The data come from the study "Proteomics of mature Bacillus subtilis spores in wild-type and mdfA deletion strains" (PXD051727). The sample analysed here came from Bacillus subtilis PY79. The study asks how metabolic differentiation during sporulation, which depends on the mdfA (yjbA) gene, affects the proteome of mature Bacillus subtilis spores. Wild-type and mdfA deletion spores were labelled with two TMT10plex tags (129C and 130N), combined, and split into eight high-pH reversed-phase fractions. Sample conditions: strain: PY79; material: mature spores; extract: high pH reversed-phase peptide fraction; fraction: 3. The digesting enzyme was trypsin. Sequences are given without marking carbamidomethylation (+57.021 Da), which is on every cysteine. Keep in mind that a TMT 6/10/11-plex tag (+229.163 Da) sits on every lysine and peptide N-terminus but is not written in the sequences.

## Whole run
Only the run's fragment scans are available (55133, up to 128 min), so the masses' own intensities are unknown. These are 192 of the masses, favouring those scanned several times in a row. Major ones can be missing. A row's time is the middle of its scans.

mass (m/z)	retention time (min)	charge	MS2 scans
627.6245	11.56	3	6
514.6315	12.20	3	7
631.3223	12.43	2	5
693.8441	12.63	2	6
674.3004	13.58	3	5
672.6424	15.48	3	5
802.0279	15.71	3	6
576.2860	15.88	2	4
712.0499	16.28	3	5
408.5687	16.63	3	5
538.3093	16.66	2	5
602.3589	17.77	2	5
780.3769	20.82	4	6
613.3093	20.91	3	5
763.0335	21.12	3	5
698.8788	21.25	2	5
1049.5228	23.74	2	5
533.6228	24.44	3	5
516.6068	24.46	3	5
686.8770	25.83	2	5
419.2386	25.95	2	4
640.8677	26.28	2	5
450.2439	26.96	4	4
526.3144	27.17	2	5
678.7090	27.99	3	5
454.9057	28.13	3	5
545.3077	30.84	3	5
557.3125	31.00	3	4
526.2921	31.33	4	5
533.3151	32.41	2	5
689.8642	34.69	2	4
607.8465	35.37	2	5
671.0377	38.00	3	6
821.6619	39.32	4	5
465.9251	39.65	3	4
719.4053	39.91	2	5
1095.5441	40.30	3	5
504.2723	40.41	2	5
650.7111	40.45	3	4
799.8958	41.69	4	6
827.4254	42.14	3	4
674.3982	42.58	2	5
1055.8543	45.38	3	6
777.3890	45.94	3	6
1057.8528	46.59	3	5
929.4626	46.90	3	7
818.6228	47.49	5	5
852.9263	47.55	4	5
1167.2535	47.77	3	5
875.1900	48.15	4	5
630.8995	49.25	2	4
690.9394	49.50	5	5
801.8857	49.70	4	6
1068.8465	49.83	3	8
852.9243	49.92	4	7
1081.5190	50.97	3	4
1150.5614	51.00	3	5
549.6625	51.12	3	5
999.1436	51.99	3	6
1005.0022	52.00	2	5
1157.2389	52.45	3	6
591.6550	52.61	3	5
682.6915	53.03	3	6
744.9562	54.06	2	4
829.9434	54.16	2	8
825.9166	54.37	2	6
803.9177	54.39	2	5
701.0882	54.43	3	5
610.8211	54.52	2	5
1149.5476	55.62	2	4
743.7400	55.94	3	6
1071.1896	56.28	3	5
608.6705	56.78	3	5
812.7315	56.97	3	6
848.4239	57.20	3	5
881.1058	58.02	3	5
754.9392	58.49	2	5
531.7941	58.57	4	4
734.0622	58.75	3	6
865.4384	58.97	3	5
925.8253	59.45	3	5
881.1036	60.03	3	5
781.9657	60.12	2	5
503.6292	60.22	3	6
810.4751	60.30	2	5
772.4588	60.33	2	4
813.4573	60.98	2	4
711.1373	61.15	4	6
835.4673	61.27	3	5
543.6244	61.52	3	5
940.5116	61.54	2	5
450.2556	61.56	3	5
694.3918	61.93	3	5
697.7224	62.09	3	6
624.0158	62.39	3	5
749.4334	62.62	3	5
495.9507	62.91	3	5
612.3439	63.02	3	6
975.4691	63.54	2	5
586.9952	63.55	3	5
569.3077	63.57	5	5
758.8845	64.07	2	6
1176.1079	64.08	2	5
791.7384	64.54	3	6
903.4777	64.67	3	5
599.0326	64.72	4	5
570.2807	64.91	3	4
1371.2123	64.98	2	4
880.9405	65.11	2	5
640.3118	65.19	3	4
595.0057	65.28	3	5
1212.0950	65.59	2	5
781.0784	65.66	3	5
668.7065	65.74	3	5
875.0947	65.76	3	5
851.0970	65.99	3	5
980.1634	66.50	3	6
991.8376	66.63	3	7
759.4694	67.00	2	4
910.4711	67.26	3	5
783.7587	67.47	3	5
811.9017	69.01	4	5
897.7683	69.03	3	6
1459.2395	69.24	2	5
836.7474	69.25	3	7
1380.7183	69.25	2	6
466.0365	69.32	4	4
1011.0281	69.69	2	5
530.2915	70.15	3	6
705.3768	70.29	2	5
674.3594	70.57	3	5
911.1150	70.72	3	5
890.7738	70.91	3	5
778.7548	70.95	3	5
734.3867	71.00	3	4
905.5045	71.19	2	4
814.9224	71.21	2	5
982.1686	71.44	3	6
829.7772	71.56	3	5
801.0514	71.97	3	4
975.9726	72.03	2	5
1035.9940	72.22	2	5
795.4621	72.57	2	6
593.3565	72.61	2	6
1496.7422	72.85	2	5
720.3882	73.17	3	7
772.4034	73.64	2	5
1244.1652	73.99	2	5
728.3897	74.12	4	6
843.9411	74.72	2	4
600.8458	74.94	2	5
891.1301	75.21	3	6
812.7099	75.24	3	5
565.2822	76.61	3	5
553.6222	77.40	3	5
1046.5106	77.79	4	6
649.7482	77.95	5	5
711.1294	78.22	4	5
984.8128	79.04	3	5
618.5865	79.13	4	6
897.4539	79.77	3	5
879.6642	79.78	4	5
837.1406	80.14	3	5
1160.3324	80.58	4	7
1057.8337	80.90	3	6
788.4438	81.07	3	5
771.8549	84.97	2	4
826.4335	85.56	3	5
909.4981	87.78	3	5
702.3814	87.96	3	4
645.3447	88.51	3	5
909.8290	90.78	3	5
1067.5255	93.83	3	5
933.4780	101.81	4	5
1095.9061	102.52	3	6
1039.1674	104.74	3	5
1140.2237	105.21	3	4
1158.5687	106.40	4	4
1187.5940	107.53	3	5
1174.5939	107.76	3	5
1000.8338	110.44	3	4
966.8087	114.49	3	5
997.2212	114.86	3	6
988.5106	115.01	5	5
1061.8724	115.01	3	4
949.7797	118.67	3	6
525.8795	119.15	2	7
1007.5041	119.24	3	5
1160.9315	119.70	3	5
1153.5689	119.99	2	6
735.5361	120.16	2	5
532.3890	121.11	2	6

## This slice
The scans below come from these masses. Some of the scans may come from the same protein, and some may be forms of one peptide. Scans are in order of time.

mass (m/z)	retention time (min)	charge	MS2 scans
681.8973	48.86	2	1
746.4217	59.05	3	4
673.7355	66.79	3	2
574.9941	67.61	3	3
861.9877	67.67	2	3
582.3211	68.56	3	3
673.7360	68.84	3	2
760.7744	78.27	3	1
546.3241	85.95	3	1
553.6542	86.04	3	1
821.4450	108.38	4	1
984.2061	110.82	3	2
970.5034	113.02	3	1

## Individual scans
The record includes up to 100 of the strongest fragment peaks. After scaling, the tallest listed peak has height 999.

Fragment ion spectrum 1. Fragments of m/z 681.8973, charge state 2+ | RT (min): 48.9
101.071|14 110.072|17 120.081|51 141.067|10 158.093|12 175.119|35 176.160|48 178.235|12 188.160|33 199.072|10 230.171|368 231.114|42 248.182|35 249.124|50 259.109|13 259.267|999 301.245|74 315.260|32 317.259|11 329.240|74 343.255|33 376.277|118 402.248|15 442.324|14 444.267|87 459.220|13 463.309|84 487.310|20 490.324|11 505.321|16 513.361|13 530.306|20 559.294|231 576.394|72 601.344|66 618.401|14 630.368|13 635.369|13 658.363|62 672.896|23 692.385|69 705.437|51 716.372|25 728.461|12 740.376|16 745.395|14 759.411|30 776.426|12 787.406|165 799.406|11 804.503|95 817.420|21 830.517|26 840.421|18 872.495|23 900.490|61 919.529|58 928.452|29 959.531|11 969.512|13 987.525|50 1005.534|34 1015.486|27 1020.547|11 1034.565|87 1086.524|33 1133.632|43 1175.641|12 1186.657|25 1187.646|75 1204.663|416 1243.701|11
Ranked matches: {"VDDVELSK": "firm, 99%"}
Fragment ions:
230.171	tag ion
559.294	b3
787.406	b5
376.277	y1
804.503	y5
444.267	b2
1034.565	y7
463.309	y2
301.245	a1
329.240	b1
576.394	y3
658.363	b4
900.490	b6
919.529	y6
705.437	y4
987.525	b7
759.411	a5
672.896	precursor-H2O(2+)
872.495	a6
630.368	a4
969.512	b7-H2O
959.531	a7

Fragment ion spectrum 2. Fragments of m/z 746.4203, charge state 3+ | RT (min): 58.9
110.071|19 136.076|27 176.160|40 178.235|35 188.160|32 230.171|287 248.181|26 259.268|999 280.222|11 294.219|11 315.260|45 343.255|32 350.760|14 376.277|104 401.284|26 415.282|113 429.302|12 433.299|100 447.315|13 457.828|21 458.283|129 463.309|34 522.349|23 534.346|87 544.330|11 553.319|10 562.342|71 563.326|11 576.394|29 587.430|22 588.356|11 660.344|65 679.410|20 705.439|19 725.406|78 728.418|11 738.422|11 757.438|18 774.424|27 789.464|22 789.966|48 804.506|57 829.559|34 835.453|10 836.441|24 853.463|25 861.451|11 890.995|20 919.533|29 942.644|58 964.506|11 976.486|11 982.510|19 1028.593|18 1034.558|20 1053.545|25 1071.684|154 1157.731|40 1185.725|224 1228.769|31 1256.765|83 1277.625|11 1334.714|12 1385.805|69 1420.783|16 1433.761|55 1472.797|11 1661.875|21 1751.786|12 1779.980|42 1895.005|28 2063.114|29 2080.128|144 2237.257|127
Relative to scan 1, this peptide measures about 874.46 Da heavier. Recurring here: scan 1's y1, y2, y3, y4, y5, y6 and y7. Moved by the same mass: that scan's b3 to 1433.761 (b9 here), b5 to 1661.875 (b11 here).
Ranked matches: {"IN[Deamidated]SN[Deamidated]SKVDDVELSK": "firm, 99%"}
Fragment ions:
230.171	tag ion
458.283	b2
2237.257	precursor
376.277	y1
660.344	b4
804.506	y5
1433.761	b9
315.260	a1
1779.980	y12
463.309	y2
343.255	b1
576.394	y3
919.533	y6
1895.005	y13
789.464	y10(2+)
1661.875	b11
1034.558	y7
705.439	y4

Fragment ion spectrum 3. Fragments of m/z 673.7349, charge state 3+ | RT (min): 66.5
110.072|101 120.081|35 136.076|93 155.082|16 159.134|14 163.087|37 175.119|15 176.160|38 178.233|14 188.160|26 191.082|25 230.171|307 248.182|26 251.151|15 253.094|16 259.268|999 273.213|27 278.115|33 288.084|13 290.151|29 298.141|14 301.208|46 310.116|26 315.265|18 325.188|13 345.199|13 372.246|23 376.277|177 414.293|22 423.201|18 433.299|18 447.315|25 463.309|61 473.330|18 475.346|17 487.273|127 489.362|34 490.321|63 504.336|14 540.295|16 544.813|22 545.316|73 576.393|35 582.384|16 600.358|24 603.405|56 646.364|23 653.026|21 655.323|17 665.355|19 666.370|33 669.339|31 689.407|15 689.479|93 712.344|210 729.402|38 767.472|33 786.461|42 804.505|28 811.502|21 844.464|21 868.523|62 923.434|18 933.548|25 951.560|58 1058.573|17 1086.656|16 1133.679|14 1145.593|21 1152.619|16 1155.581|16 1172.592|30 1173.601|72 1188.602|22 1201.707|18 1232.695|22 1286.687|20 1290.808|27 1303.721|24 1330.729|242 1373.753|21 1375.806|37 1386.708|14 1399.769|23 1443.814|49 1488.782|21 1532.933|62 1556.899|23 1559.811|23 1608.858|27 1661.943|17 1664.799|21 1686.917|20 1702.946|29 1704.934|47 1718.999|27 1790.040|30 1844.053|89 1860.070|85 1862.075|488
Ranked matches: {"AADLEKEDLLSK": "firm, 99%"}
Fragment ions:
230.171	tag ion
1330.729	b8
376.277	y1
487.273	b3
689.479	y4
1532.933	y9
463.309	y2
1443.814	b9
301.208	b1
729.402	b5
576.393	y3
804.505	y5
1718.999	y11
1290.808	y7
273.213	a1
933.548	y6
600.358	b4
372.246	b2
1556.899	b10
1086.656	b6

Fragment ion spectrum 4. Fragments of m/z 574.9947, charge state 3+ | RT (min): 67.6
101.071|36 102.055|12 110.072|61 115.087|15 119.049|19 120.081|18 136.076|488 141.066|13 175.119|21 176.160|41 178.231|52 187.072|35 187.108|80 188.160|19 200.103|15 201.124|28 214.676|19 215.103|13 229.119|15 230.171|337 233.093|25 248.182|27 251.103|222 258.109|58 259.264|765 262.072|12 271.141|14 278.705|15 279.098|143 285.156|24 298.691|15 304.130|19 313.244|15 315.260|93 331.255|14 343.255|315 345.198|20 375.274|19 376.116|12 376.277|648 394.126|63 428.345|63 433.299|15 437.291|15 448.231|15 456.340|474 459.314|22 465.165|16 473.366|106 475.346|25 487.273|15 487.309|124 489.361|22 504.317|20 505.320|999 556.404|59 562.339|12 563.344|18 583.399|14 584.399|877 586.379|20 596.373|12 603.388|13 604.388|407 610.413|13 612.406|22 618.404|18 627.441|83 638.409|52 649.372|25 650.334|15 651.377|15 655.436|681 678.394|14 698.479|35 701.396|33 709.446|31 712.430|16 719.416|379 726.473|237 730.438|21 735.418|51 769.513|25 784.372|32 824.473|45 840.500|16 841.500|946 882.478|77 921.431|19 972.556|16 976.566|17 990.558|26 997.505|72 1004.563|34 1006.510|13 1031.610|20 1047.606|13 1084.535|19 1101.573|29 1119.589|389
Ranked matches: {"LIQAADYDVEK": "firm, 99%"}
Fragment ions:
505.320	y2
841.500	b6
584.399	b3
655.436	b4
376.277	y1
136.076	immonium Y
456.340	b2
604.388	y3
1119.589	b8
719.416	y4
230.171	tag ion
343.255	b1
726.473	b5
251.103	int. DY-CO
279.098	int. DY
487.309	y2-H2O
315.260	a1
627.441	a4
187.108	int. DV-CO
882.478	y5
997.505	y6
428.345	a2
394.126	int. DYD
556.404	a3
258.109	int. AAD
638.409	b4-NH3
824.473	b6-NH3
101.071	immonium Q
187.072	int. AD
698.479	a5
1004.563	b7
709.446	b5-NH3
1101.573	b8-H2O
201.124	int. VE-CO
586.379	y3-H2O
976.566	a7
465.165	int. ADYD
229.119	int. VE
200.103	int. QA
271.141	int. QAA
215.103	int. DV
102.055	immonium E

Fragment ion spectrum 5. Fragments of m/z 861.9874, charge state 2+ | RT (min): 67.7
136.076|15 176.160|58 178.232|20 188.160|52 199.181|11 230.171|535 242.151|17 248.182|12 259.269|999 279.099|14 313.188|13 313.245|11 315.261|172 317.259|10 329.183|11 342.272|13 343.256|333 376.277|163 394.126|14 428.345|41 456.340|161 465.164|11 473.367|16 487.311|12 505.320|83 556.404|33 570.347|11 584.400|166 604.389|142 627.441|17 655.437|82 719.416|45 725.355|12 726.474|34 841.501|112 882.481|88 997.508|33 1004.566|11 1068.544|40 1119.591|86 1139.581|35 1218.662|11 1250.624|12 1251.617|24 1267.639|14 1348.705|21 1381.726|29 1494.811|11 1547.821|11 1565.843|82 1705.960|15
The same neutral mass as scan 4, in a different charge state and at about the same time. The peaks in common include scan 4's b7, b8, y1, y2, y3, y4, y5 and y6.
Ranked matches: {"LIQAADYDVEK": "firm, 99%"}
Fragment ions:
230.171	tag ion
343.256	b1
315.261	a1
584.400	b3
376.277	y1
456.340	b2
604.389	y3
841.501	b6
882.481	y5
1119.591	b8
505.320	y2
655.437	b4
719.416	y4
428.345	a2
1068.544	y7
1139.581	y8
726.474	b5
997.508	y6
556.404	a3
627.441	a4
242.151	int. IQ
136.076	immonium Y
394.126	int. DYD
1267.639	y9
279.099	int. DY
313.188	int. IQA
487.311	y2-H2O
1250.624	y9-NH3
465.164	int. ADYD
1218.662	b9
1004.566	b7

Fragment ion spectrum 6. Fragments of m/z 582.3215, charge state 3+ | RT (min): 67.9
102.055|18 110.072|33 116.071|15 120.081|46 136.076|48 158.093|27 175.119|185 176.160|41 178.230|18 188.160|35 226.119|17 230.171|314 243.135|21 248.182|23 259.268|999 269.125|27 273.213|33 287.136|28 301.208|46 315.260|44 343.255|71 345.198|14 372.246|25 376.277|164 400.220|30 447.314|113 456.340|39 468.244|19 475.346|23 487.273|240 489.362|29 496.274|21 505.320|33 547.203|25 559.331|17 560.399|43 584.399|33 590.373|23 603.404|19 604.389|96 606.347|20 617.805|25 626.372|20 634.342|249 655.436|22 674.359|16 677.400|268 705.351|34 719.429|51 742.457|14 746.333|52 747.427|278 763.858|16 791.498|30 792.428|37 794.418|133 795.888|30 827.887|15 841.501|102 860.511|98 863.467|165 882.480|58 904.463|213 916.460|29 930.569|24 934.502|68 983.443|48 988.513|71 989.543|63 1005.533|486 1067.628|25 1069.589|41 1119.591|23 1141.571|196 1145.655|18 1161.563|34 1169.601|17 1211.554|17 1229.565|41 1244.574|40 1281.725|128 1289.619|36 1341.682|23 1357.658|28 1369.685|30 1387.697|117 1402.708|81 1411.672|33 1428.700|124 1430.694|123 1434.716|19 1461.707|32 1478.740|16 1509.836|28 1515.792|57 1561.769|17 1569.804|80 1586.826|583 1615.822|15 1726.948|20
Compared with scan 4, this peptide measures about 21.98 Da heavier. Shared peaks include that scan's b1, b2, b3, b4, b6, y1, y2 and y3. Moved by the same mass: that scan's b8 to 1141.571, y5 to 904.463.
Ranked matches: {"LIQAADYDVEK and a sodium ion in place of a proton (+21.982 Da), position not fixed by the fragments": "good, 90%"}
Fragment ions:
230.171	tag ion
904.463	y5
1141.571	b8
376.277	y1
841.501	b6
604.389	y3
1402.708	y10
343.255	b1
136.076	immonium Y
315.260	a1
456.340	b2
1289.619	y9
1161.563	y8
505.320	y2
584.399	b3
1369.685	b10
1341.682	a10
655.436	b4
102.055	immonium E

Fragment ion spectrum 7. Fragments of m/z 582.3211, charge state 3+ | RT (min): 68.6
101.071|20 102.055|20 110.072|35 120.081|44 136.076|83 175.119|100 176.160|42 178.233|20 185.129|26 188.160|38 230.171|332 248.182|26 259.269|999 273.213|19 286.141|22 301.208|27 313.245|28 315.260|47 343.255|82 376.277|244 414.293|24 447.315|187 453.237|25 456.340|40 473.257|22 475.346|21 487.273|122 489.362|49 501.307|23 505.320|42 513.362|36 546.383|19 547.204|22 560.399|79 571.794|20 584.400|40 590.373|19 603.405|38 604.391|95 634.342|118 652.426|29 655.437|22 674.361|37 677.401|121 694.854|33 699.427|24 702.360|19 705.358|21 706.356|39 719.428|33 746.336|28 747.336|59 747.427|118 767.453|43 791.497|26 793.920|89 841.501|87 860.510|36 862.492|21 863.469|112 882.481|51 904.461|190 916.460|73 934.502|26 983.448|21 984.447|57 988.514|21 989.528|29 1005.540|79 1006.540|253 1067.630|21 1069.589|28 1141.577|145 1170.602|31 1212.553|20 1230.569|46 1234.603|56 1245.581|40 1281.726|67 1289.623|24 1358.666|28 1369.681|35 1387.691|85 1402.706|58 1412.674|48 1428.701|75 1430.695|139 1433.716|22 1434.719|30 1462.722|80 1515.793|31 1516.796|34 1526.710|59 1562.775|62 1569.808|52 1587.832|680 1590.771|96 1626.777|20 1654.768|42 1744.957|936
Ranked matches: {"LIQAADYDVEK, carrying a sodium ion in place of a proton (+21.982 Da) at an undetermined site": "tentative, 40%"}
Fragment ions:
1744.957	precursor
230.171	tag ion
376.277	y1
1141.577	b8
604.391	y3
136.076	immonium Y
343.255	b1
1402.706	y10
882.481	y5
315.260	a1
505.320	y2
456.340	b2
584.400	b3
1369.681	b10
1289.623	y9
655.437	b4
101.071	immonium Q
102.055	immonium E

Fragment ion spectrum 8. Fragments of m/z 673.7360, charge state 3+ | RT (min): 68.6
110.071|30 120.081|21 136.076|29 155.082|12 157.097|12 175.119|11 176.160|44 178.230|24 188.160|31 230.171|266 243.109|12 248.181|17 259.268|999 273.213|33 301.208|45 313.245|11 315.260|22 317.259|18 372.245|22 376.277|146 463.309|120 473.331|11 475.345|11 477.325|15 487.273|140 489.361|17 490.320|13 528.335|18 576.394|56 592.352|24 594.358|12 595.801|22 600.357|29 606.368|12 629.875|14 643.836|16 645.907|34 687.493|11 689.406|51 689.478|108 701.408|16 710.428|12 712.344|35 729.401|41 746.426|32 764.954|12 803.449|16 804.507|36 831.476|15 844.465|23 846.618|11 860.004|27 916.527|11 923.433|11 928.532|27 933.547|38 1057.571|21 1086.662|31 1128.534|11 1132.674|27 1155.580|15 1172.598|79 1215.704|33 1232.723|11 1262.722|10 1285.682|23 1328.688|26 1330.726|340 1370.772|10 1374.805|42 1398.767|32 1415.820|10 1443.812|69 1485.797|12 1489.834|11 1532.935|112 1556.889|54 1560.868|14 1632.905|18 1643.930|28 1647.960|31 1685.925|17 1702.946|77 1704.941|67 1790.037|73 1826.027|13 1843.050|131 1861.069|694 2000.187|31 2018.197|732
Same precursor as scan 3, but 2 min later. Recurring here: scan 3's b10, y1, y2, y3, y4, y5, y6 and y9.
Ranked matches: {"AADLEKEDLLSK": "firm, 99%"}
Fragment ions:
1330.726	b8
230.171	tag ion
376.277	y1
487.273	b3
463.309	y2
1532.935	y9
689.478	y4
1443.812	b9
576.394	y3
1556.889	b10
301.208	b1
729.401	b5
933.547	y6
804.507	y5
645.907	y7(2+)
1215.704	b7
273.213	a1
1647.960	y10
1086.662	b6
600.357	b4
1643.930	b11
860.004	y11(2+)
372.245	b2
701.408	a5
710.428	y8(2+)
916.527	y6-NH3
1415.820	a9

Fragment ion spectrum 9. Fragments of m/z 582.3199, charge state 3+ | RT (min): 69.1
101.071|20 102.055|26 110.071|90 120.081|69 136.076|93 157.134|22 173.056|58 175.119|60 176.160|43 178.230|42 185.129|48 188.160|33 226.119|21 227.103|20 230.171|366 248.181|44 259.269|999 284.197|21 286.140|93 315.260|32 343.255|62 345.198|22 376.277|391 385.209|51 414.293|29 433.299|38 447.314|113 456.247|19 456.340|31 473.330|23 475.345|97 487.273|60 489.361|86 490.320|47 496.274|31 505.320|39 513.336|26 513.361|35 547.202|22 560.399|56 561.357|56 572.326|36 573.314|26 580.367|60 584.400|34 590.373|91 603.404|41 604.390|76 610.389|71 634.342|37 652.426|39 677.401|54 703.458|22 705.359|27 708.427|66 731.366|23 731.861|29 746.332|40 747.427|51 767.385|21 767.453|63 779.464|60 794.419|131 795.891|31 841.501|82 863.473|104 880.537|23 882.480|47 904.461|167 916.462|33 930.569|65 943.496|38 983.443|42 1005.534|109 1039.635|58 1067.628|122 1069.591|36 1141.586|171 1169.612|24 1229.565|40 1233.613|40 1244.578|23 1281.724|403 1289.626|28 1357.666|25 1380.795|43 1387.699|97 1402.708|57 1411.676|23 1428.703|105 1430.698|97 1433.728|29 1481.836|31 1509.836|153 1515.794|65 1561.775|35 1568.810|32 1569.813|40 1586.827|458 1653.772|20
The same precursor as scan 6. A modification may sit on another residue here, which would move the fragments between the two sites. Shared peaks include that scan's b1, b2, b3, y1, y2, y3, y9 and y10.
Ranked matches: {"LIQAADYDVEK and a sodium ion in place of a proton (+21.982 Da), position not fixed by the fragments": "fair, 70%"}
Fragment ions:
376.277	y1
230.171	tag ion
136.076	immonium Y
604.390	y3
343.255	b1
1402.708	y10
882.480	y5
505.320	y2
584.400	b3
315.260	a1
456.340	b2
1289.626	y9
102.055	immonium E
101.071	immonium Q

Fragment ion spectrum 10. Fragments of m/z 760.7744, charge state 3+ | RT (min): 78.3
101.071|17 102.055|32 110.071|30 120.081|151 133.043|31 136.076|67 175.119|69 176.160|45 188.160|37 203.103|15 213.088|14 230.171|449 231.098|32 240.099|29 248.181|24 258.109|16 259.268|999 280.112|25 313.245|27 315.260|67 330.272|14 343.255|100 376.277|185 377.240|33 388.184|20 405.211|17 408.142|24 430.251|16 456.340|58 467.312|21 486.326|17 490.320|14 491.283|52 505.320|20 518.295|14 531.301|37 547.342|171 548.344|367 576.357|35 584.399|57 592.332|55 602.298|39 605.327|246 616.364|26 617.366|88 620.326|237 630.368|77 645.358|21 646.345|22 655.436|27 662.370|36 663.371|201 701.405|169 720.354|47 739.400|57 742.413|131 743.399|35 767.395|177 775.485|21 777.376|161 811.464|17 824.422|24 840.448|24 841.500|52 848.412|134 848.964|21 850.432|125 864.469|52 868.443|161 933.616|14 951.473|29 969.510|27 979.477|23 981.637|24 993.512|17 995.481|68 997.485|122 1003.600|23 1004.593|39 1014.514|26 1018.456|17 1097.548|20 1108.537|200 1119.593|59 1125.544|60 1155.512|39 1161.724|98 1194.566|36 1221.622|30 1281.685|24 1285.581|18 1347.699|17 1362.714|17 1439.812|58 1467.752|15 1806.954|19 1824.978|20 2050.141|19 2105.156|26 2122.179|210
Against scan 4, the neutral mass is about 557.34 Da heavier. Recurring here: that scan's b1, b2, b3, b4, b6, b8, y1 and y2. Moved by the same mass: that scan's y3 to 1161.724 (y6 here), y5 to 1439.812 (y8 here).
Ranked matches: {"LIQAADYDVEKAEK": "good, 90%"}
Fragment ions:
230.171	tag ion
376.277	y1
343.255	b1
1161.724	y6
630.368	y7-NH3(2+)
136.076	immonium Y
315.260	a1
1119.593	b8
456.340	b2
1439.812	y8
584.399	b3
841.500	b6
576.357	y3
102.055	immonium E
655.436	b4
840.448	y11-NH3(2+)
848.964	y11(2+)
467.312	y4(2+)
505.320	y2
1824.978	y12
1806.954	y12-H2O
1347.699	b10
101.071	immonium Q
933.616	y4

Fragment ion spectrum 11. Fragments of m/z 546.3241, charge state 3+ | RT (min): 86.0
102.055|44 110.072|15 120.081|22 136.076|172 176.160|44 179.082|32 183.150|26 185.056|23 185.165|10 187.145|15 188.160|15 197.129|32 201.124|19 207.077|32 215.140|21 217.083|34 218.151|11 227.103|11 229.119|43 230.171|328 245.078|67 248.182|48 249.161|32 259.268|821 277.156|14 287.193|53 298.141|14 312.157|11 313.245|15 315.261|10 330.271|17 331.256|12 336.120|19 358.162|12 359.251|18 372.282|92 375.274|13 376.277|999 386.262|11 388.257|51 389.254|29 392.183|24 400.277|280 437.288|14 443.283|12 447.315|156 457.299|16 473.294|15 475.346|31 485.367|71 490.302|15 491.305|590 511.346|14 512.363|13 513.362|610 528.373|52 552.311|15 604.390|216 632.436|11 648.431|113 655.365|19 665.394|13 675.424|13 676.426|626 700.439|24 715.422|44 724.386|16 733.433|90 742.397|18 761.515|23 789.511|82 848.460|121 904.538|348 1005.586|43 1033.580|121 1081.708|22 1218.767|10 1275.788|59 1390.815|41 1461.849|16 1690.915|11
Ranked matches: {"GIIYIDEIDK": "firm, 99%"}
Fragment ions:
376.277	y1
676.426	b4
513.362	b3
491.305	y2
904.538	b6
230.171	tag ion
400.277	b2
604.390	y3
136.076	immonium Y
1033.580	b7
848.460	y5
648.431	a4
372.282	a2
733.433	y4
789.511	b5
485.367	a3
245.078	int. DE
287.193	b1
715.422	y4-H2O
102.055	immonium E
229.119	int. ID
1005.586	a7
217.083	int. DE-CO
249.161	int. IY-CO
392.183	int. YID
761.515	a5
201.124	int. ID-CO
359.251	y1-NH3
473.294	y2-H2O
277.156	int. IY
358.162	int. IDE

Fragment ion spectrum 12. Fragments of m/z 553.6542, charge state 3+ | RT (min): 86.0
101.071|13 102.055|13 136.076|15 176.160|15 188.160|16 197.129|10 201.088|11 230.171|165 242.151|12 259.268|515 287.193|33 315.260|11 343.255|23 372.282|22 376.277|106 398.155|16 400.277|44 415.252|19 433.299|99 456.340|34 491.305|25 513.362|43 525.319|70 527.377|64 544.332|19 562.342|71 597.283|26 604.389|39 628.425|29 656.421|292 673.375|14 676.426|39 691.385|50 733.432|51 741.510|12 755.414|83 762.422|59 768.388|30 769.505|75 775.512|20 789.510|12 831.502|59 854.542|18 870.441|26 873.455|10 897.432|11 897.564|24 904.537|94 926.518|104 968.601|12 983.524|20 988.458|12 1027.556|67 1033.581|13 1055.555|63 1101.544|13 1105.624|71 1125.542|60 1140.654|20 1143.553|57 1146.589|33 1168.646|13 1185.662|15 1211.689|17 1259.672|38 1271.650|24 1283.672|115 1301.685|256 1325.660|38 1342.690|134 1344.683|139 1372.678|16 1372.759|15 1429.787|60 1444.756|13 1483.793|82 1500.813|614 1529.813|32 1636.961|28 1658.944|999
Relative to scan 11, this peptide measures about 21.99 Da heavier. Shared peaks include that scan's b2, b3, b4, b5, b6, y1, y2 and y3. Moved by the same mass: scan 11's b7 to 1055.555, y4 to 755.414, y5 to 870.441.
Ranked matches: {"GIIYIDEIDK + a sodium ion in place of a proton (+21.982 Da) (site open)": "good, 90%"}
Fragment ions:
1658.944	precursor
230.171	tag ion
1283.672	b9
376.277	y1
904.537	b6
755.414	y4
1055.555	b7
400.277	b2
513.362	b3
676.426	b4
604.389	y3
1259.672	y8
1146.589	y7
287.193	b1
870.441	y5
491.305	y2
372.282	a2
983.524	y6
1140.654	a8
1372.759	y9
136.076	immonium Y
1168.646	b8
789.510	b5

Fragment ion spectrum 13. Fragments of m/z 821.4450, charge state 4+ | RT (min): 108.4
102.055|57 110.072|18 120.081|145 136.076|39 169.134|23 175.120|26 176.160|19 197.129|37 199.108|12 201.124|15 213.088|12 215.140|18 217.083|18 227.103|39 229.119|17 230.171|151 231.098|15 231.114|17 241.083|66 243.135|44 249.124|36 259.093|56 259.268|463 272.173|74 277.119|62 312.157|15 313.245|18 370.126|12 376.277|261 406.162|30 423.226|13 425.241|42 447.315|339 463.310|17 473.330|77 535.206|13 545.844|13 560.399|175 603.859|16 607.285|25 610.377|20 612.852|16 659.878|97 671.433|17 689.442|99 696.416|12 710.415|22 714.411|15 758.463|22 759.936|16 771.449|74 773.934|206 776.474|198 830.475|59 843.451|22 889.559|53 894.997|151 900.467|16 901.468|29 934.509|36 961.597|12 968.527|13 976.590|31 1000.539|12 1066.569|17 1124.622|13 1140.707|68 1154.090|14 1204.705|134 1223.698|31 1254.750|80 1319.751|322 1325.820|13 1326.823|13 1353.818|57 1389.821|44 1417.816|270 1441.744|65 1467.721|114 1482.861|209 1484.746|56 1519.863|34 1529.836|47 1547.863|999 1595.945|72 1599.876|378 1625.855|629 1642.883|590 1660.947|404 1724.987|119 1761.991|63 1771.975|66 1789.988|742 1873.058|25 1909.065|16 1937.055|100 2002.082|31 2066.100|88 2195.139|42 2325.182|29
Ranked matches: {"KM[Oxidation]LELDNVELEFEEEALSEIAK": "firm, 99%"}
Fragment ions:
447.315	y2
1417.816	b8
376.277	y1
1482.861	b9-CH4SO
773.934	b9(2+)
776.474	y5
560.399	y3
894.997	b11(2+)
230.171	tag ion
120.081	immonium F
1204.705	b6
1724.987	b11-CH4SO
689.442	y4
659.878	b7(2+)
1254.750	b7-CH4SO
1595.945	b10-CH4SO
1140.707	b6-CH4SO
1771.975	b11-NH3
830.475	b10(2+)
1353.818	b8-CH4SO
102.055	immonium E
889.559	y6
1529.836	b9-NH3
1389.821	a8
976.590	b4
406.162	int. EFE
758.463	y5-H2O
671.433	y4-H2O
1154.090	y18(2+)
535.206	int. EFEE
968.527	b12(2+)

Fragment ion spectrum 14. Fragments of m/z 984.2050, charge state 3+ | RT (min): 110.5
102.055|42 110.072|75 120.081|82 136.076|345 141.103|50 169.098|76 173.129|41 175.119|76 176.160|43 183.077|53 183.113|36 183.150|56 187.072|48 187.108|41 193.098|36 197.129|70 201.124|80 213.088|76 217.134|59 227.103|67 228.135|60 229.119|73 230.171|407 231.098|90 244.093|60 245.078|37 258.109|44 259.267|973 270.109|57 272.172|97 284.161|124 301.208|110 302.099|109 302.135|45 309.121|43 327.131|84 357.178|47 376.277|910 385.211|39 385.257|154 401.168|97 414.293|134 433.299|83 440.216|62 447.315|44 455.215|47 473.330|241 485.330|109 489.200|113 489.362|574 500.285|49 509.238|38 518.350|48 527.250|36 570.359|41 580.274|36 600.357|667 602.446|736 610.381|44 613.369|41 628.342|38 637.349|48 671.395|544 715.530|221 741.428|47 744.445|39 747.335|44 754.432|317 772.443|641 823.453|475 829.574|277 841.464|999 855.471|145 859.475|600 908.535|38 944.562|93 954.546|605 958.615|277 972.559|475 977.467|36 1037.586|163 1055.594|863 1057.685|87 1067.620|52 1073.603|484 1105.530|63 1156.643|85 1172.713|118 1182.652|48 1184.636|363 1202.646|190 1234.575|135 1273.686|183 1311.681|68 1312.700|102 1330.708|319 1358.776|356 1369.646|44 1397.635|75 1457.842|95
Ranked matches: {"AIADATSLTEAGYVGEDVENILLK": "firm, 99%"}
Fragment ions:
841.464	b7-H2O
376.277	y1
1055.594	b9-H2O
602.446	y3
600.357	b4
772.443	b6
954.546	b8-H2O
859.475	b7
489.362	y2
671.395	b5
1073.603	b9
972.559	b8
230.171	tag ion
1184.636	b10-H2O
1358.776	y10
136.076	immonium Y
1330.708	b12
754.432	b6-H2O
829.574	y5
958.615	y6
715.530	y4
1202.646	b10
1273.686	b11
414.293	b2
1172.713	y8
301.208	b1
485.330	b3
302.099	int. GED
1312.700	b12-H2O
401.168	int. VGED
1457.842	y11
944.562	a8
231.098	int. TE
1057.685	y7
201.124	int. SL
213.088	int. TE-H2O
229.119	int. VE
244.093	int. EN
228.135	int. NI
187.072	int. AD
357.178	int. ENI
302.135	int. TEA
258.109	int. ADA
102.055	immonium E
173.129	int. SL-CO
744.445	a6
245.078	int. ED
183.113	int. SL-H2O

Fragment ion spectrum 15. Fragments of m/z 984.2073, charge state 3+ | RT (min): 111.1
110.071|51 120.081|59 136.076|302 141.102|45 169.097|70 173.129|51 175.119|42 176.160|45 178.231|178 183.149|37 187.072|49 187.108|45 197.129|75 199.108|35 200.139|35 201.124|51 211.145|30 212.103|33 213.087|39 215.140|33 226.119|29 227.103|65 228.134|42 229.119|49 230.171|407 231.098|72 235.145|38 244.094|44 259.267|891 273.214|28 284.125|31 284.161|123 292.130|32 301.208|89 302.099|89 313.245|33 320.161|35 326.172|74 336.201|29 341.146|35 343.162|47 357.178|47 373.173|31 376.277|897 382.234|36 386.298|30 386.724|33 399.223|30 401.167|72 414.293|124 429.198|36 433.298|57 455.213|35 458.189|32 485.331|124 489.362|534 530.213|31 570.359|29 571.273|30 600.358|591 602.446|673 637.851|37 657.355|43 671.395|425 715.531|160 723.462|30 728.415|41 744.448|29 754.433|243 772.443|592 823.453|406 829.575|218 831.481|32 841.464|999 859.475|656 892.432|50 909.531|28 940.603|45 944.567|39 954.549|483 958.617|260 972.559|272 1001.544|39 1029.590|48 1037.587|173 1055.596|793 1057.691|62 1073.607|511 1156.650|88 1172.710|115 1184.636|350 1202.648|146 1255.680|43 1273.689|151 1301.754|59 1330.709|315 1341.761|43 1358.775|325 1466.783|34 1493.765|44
The same precursor as scan 14. Recurring here: that scan's y2, y3, y4, y5, y6, y7, y8 and y10.
Ranked matches: {"AIADATSLTEAGYVGEDVENILLK": "firm, 99%"}
Fragment ions:
841.464	b7-H2O
376.277	y1
1055.596	b9-H2O
602.446	y3
859.475	b7
772.443	b6
600.358	b4
489.362	y2
1073.607	b9
954.549	b8-H2O
671.395	b5
230.171	tag ion
1184.636	b10-H2O
1358.775	y10
1330.709	b12
136.076	immonium Y
972.559	b8
958.617	y6
754.433	b6-H2O
829.575	y5
715.531	y4
1273.689	b11
1202.648	b10
485.331	b3
414.293	b2
1172.710	y8
301.208	b1
302.099	int. GED
197.129	int. LT-H2O
231.098	int. TE
401.167	int. VGED
1057.691	y7
1301.754	y9
201.124	int. SL
173.129	int. SL-CO
229.119	int. VE
187.072	int. AD
357.178	int. ENI
343.162	int. VEN
940.603	y6-H2O
244.094	int. EN
1493.765	b13
1255.680	b11-H2O
1341.761	y10-NH3
228.134	int. NI
213.087	int. TE-H2O
944.567	a8
200.139	int. NI-CO
320.161	int. GYV
215.140	int. LT
831.481	a7
292.130	int. AGY
458.189	int. DVEN
386.298	a2
744.448	a6
273.214	a1

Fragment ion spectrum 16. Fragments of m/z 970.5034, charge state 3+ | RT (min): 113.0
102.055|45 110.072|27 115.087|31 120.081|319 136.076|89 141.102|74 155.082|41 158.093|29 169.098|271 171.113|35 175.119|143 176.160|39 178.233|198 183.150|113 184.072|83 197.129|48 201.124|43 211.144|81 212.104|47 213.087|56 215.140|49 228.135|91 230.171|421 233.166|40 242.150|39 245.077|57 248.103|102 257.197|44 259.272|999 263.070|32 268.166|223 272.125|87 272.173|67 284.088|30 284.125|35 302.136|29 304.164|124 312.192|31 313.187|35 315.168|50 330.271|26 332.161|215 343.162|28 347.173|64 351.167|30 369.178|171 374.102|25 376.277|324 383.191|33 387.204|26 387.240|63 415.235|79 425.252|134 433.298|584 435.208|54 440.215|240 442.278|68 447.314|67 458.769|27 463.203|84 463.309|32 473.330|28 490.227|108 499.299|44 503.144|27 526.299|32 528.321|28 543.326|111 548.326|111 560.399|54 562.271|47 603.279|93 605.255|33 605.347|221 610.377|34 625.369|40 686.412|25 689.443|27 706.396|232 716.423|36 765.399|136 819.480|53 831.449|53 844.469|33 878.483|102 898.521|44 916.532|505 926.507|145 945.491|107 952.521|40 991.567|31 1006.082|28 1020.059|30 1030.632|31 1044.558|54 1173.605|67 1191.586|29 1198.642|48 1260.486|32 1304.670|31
Against scan 13, this peptide measures about 373.26 Da lighter. Recurring here: scan 13's y1, y2, y3 and y4. Moved by the same mass: that scan's b6 to 831.449 (b5 here), b8 to 1044.558 (b7 here).
Ranked matches: {"MLELDNVELEFEEEALSEIAK": "good, 90%"}
Fragment ions:
230.171	tag ion
376.277	y1
120.081	immonium F
945.491	b6
1173.605	b8
447.314	y2
1044.558	b7
560.399	y3
831.449	b5
102.055	immonium E
716.423	b4
689.443	y4

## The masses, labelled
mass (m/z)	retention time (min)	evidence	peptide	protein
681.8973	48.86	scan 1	VDDVELSK	clpX
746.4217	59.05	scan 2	IN[Deamidated]SN[Deamidated]SKVDDVELSK	clpX
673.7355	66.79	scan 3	AADLEKEDLLSK	clpX
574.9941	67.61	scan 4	LIQAADYDVEK	clpX
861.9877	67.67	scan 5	LIQAADYDVEK	clpX
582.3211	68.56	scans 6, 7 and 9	LIQAADYDVEK + a sodium ion in place of a proton (+21.982 Da) (site open)	clpX
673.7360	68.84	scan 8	AADLEKEDLLSK	clpX
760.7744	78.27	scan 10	LIQAADYDVEKAEK	clpX
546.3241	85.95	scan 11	GIIYIDEIDK	clpX
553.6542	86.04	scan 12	GIIYIDEIDK with a sodium ion in place of a proton (+21.982 Da) (unlocalised)	clpX
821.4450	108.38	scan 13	KM[Oxidation]LELDNVELEFEEEALSEIAK	clpX
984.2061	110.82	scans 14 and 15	AIADATSLTEAGYVGEDVENILLK	clpX
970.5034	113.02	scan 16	MLELDNVELEFEEEALSEIAK	clpX

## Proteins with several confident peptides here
- Scans 1, 2, 3, 4, 5, 6, 8, 10, 11, 12, 13, 14, 15 and 16: 9 peptides of ATP-dependent Clp protease ATP-binding subunit ClpX (clpX, P50866). These scans cover residues 96-109, 138-185, 272-283 and 333-354 of its 420 residues. Scans 7 and 9 may belong here too.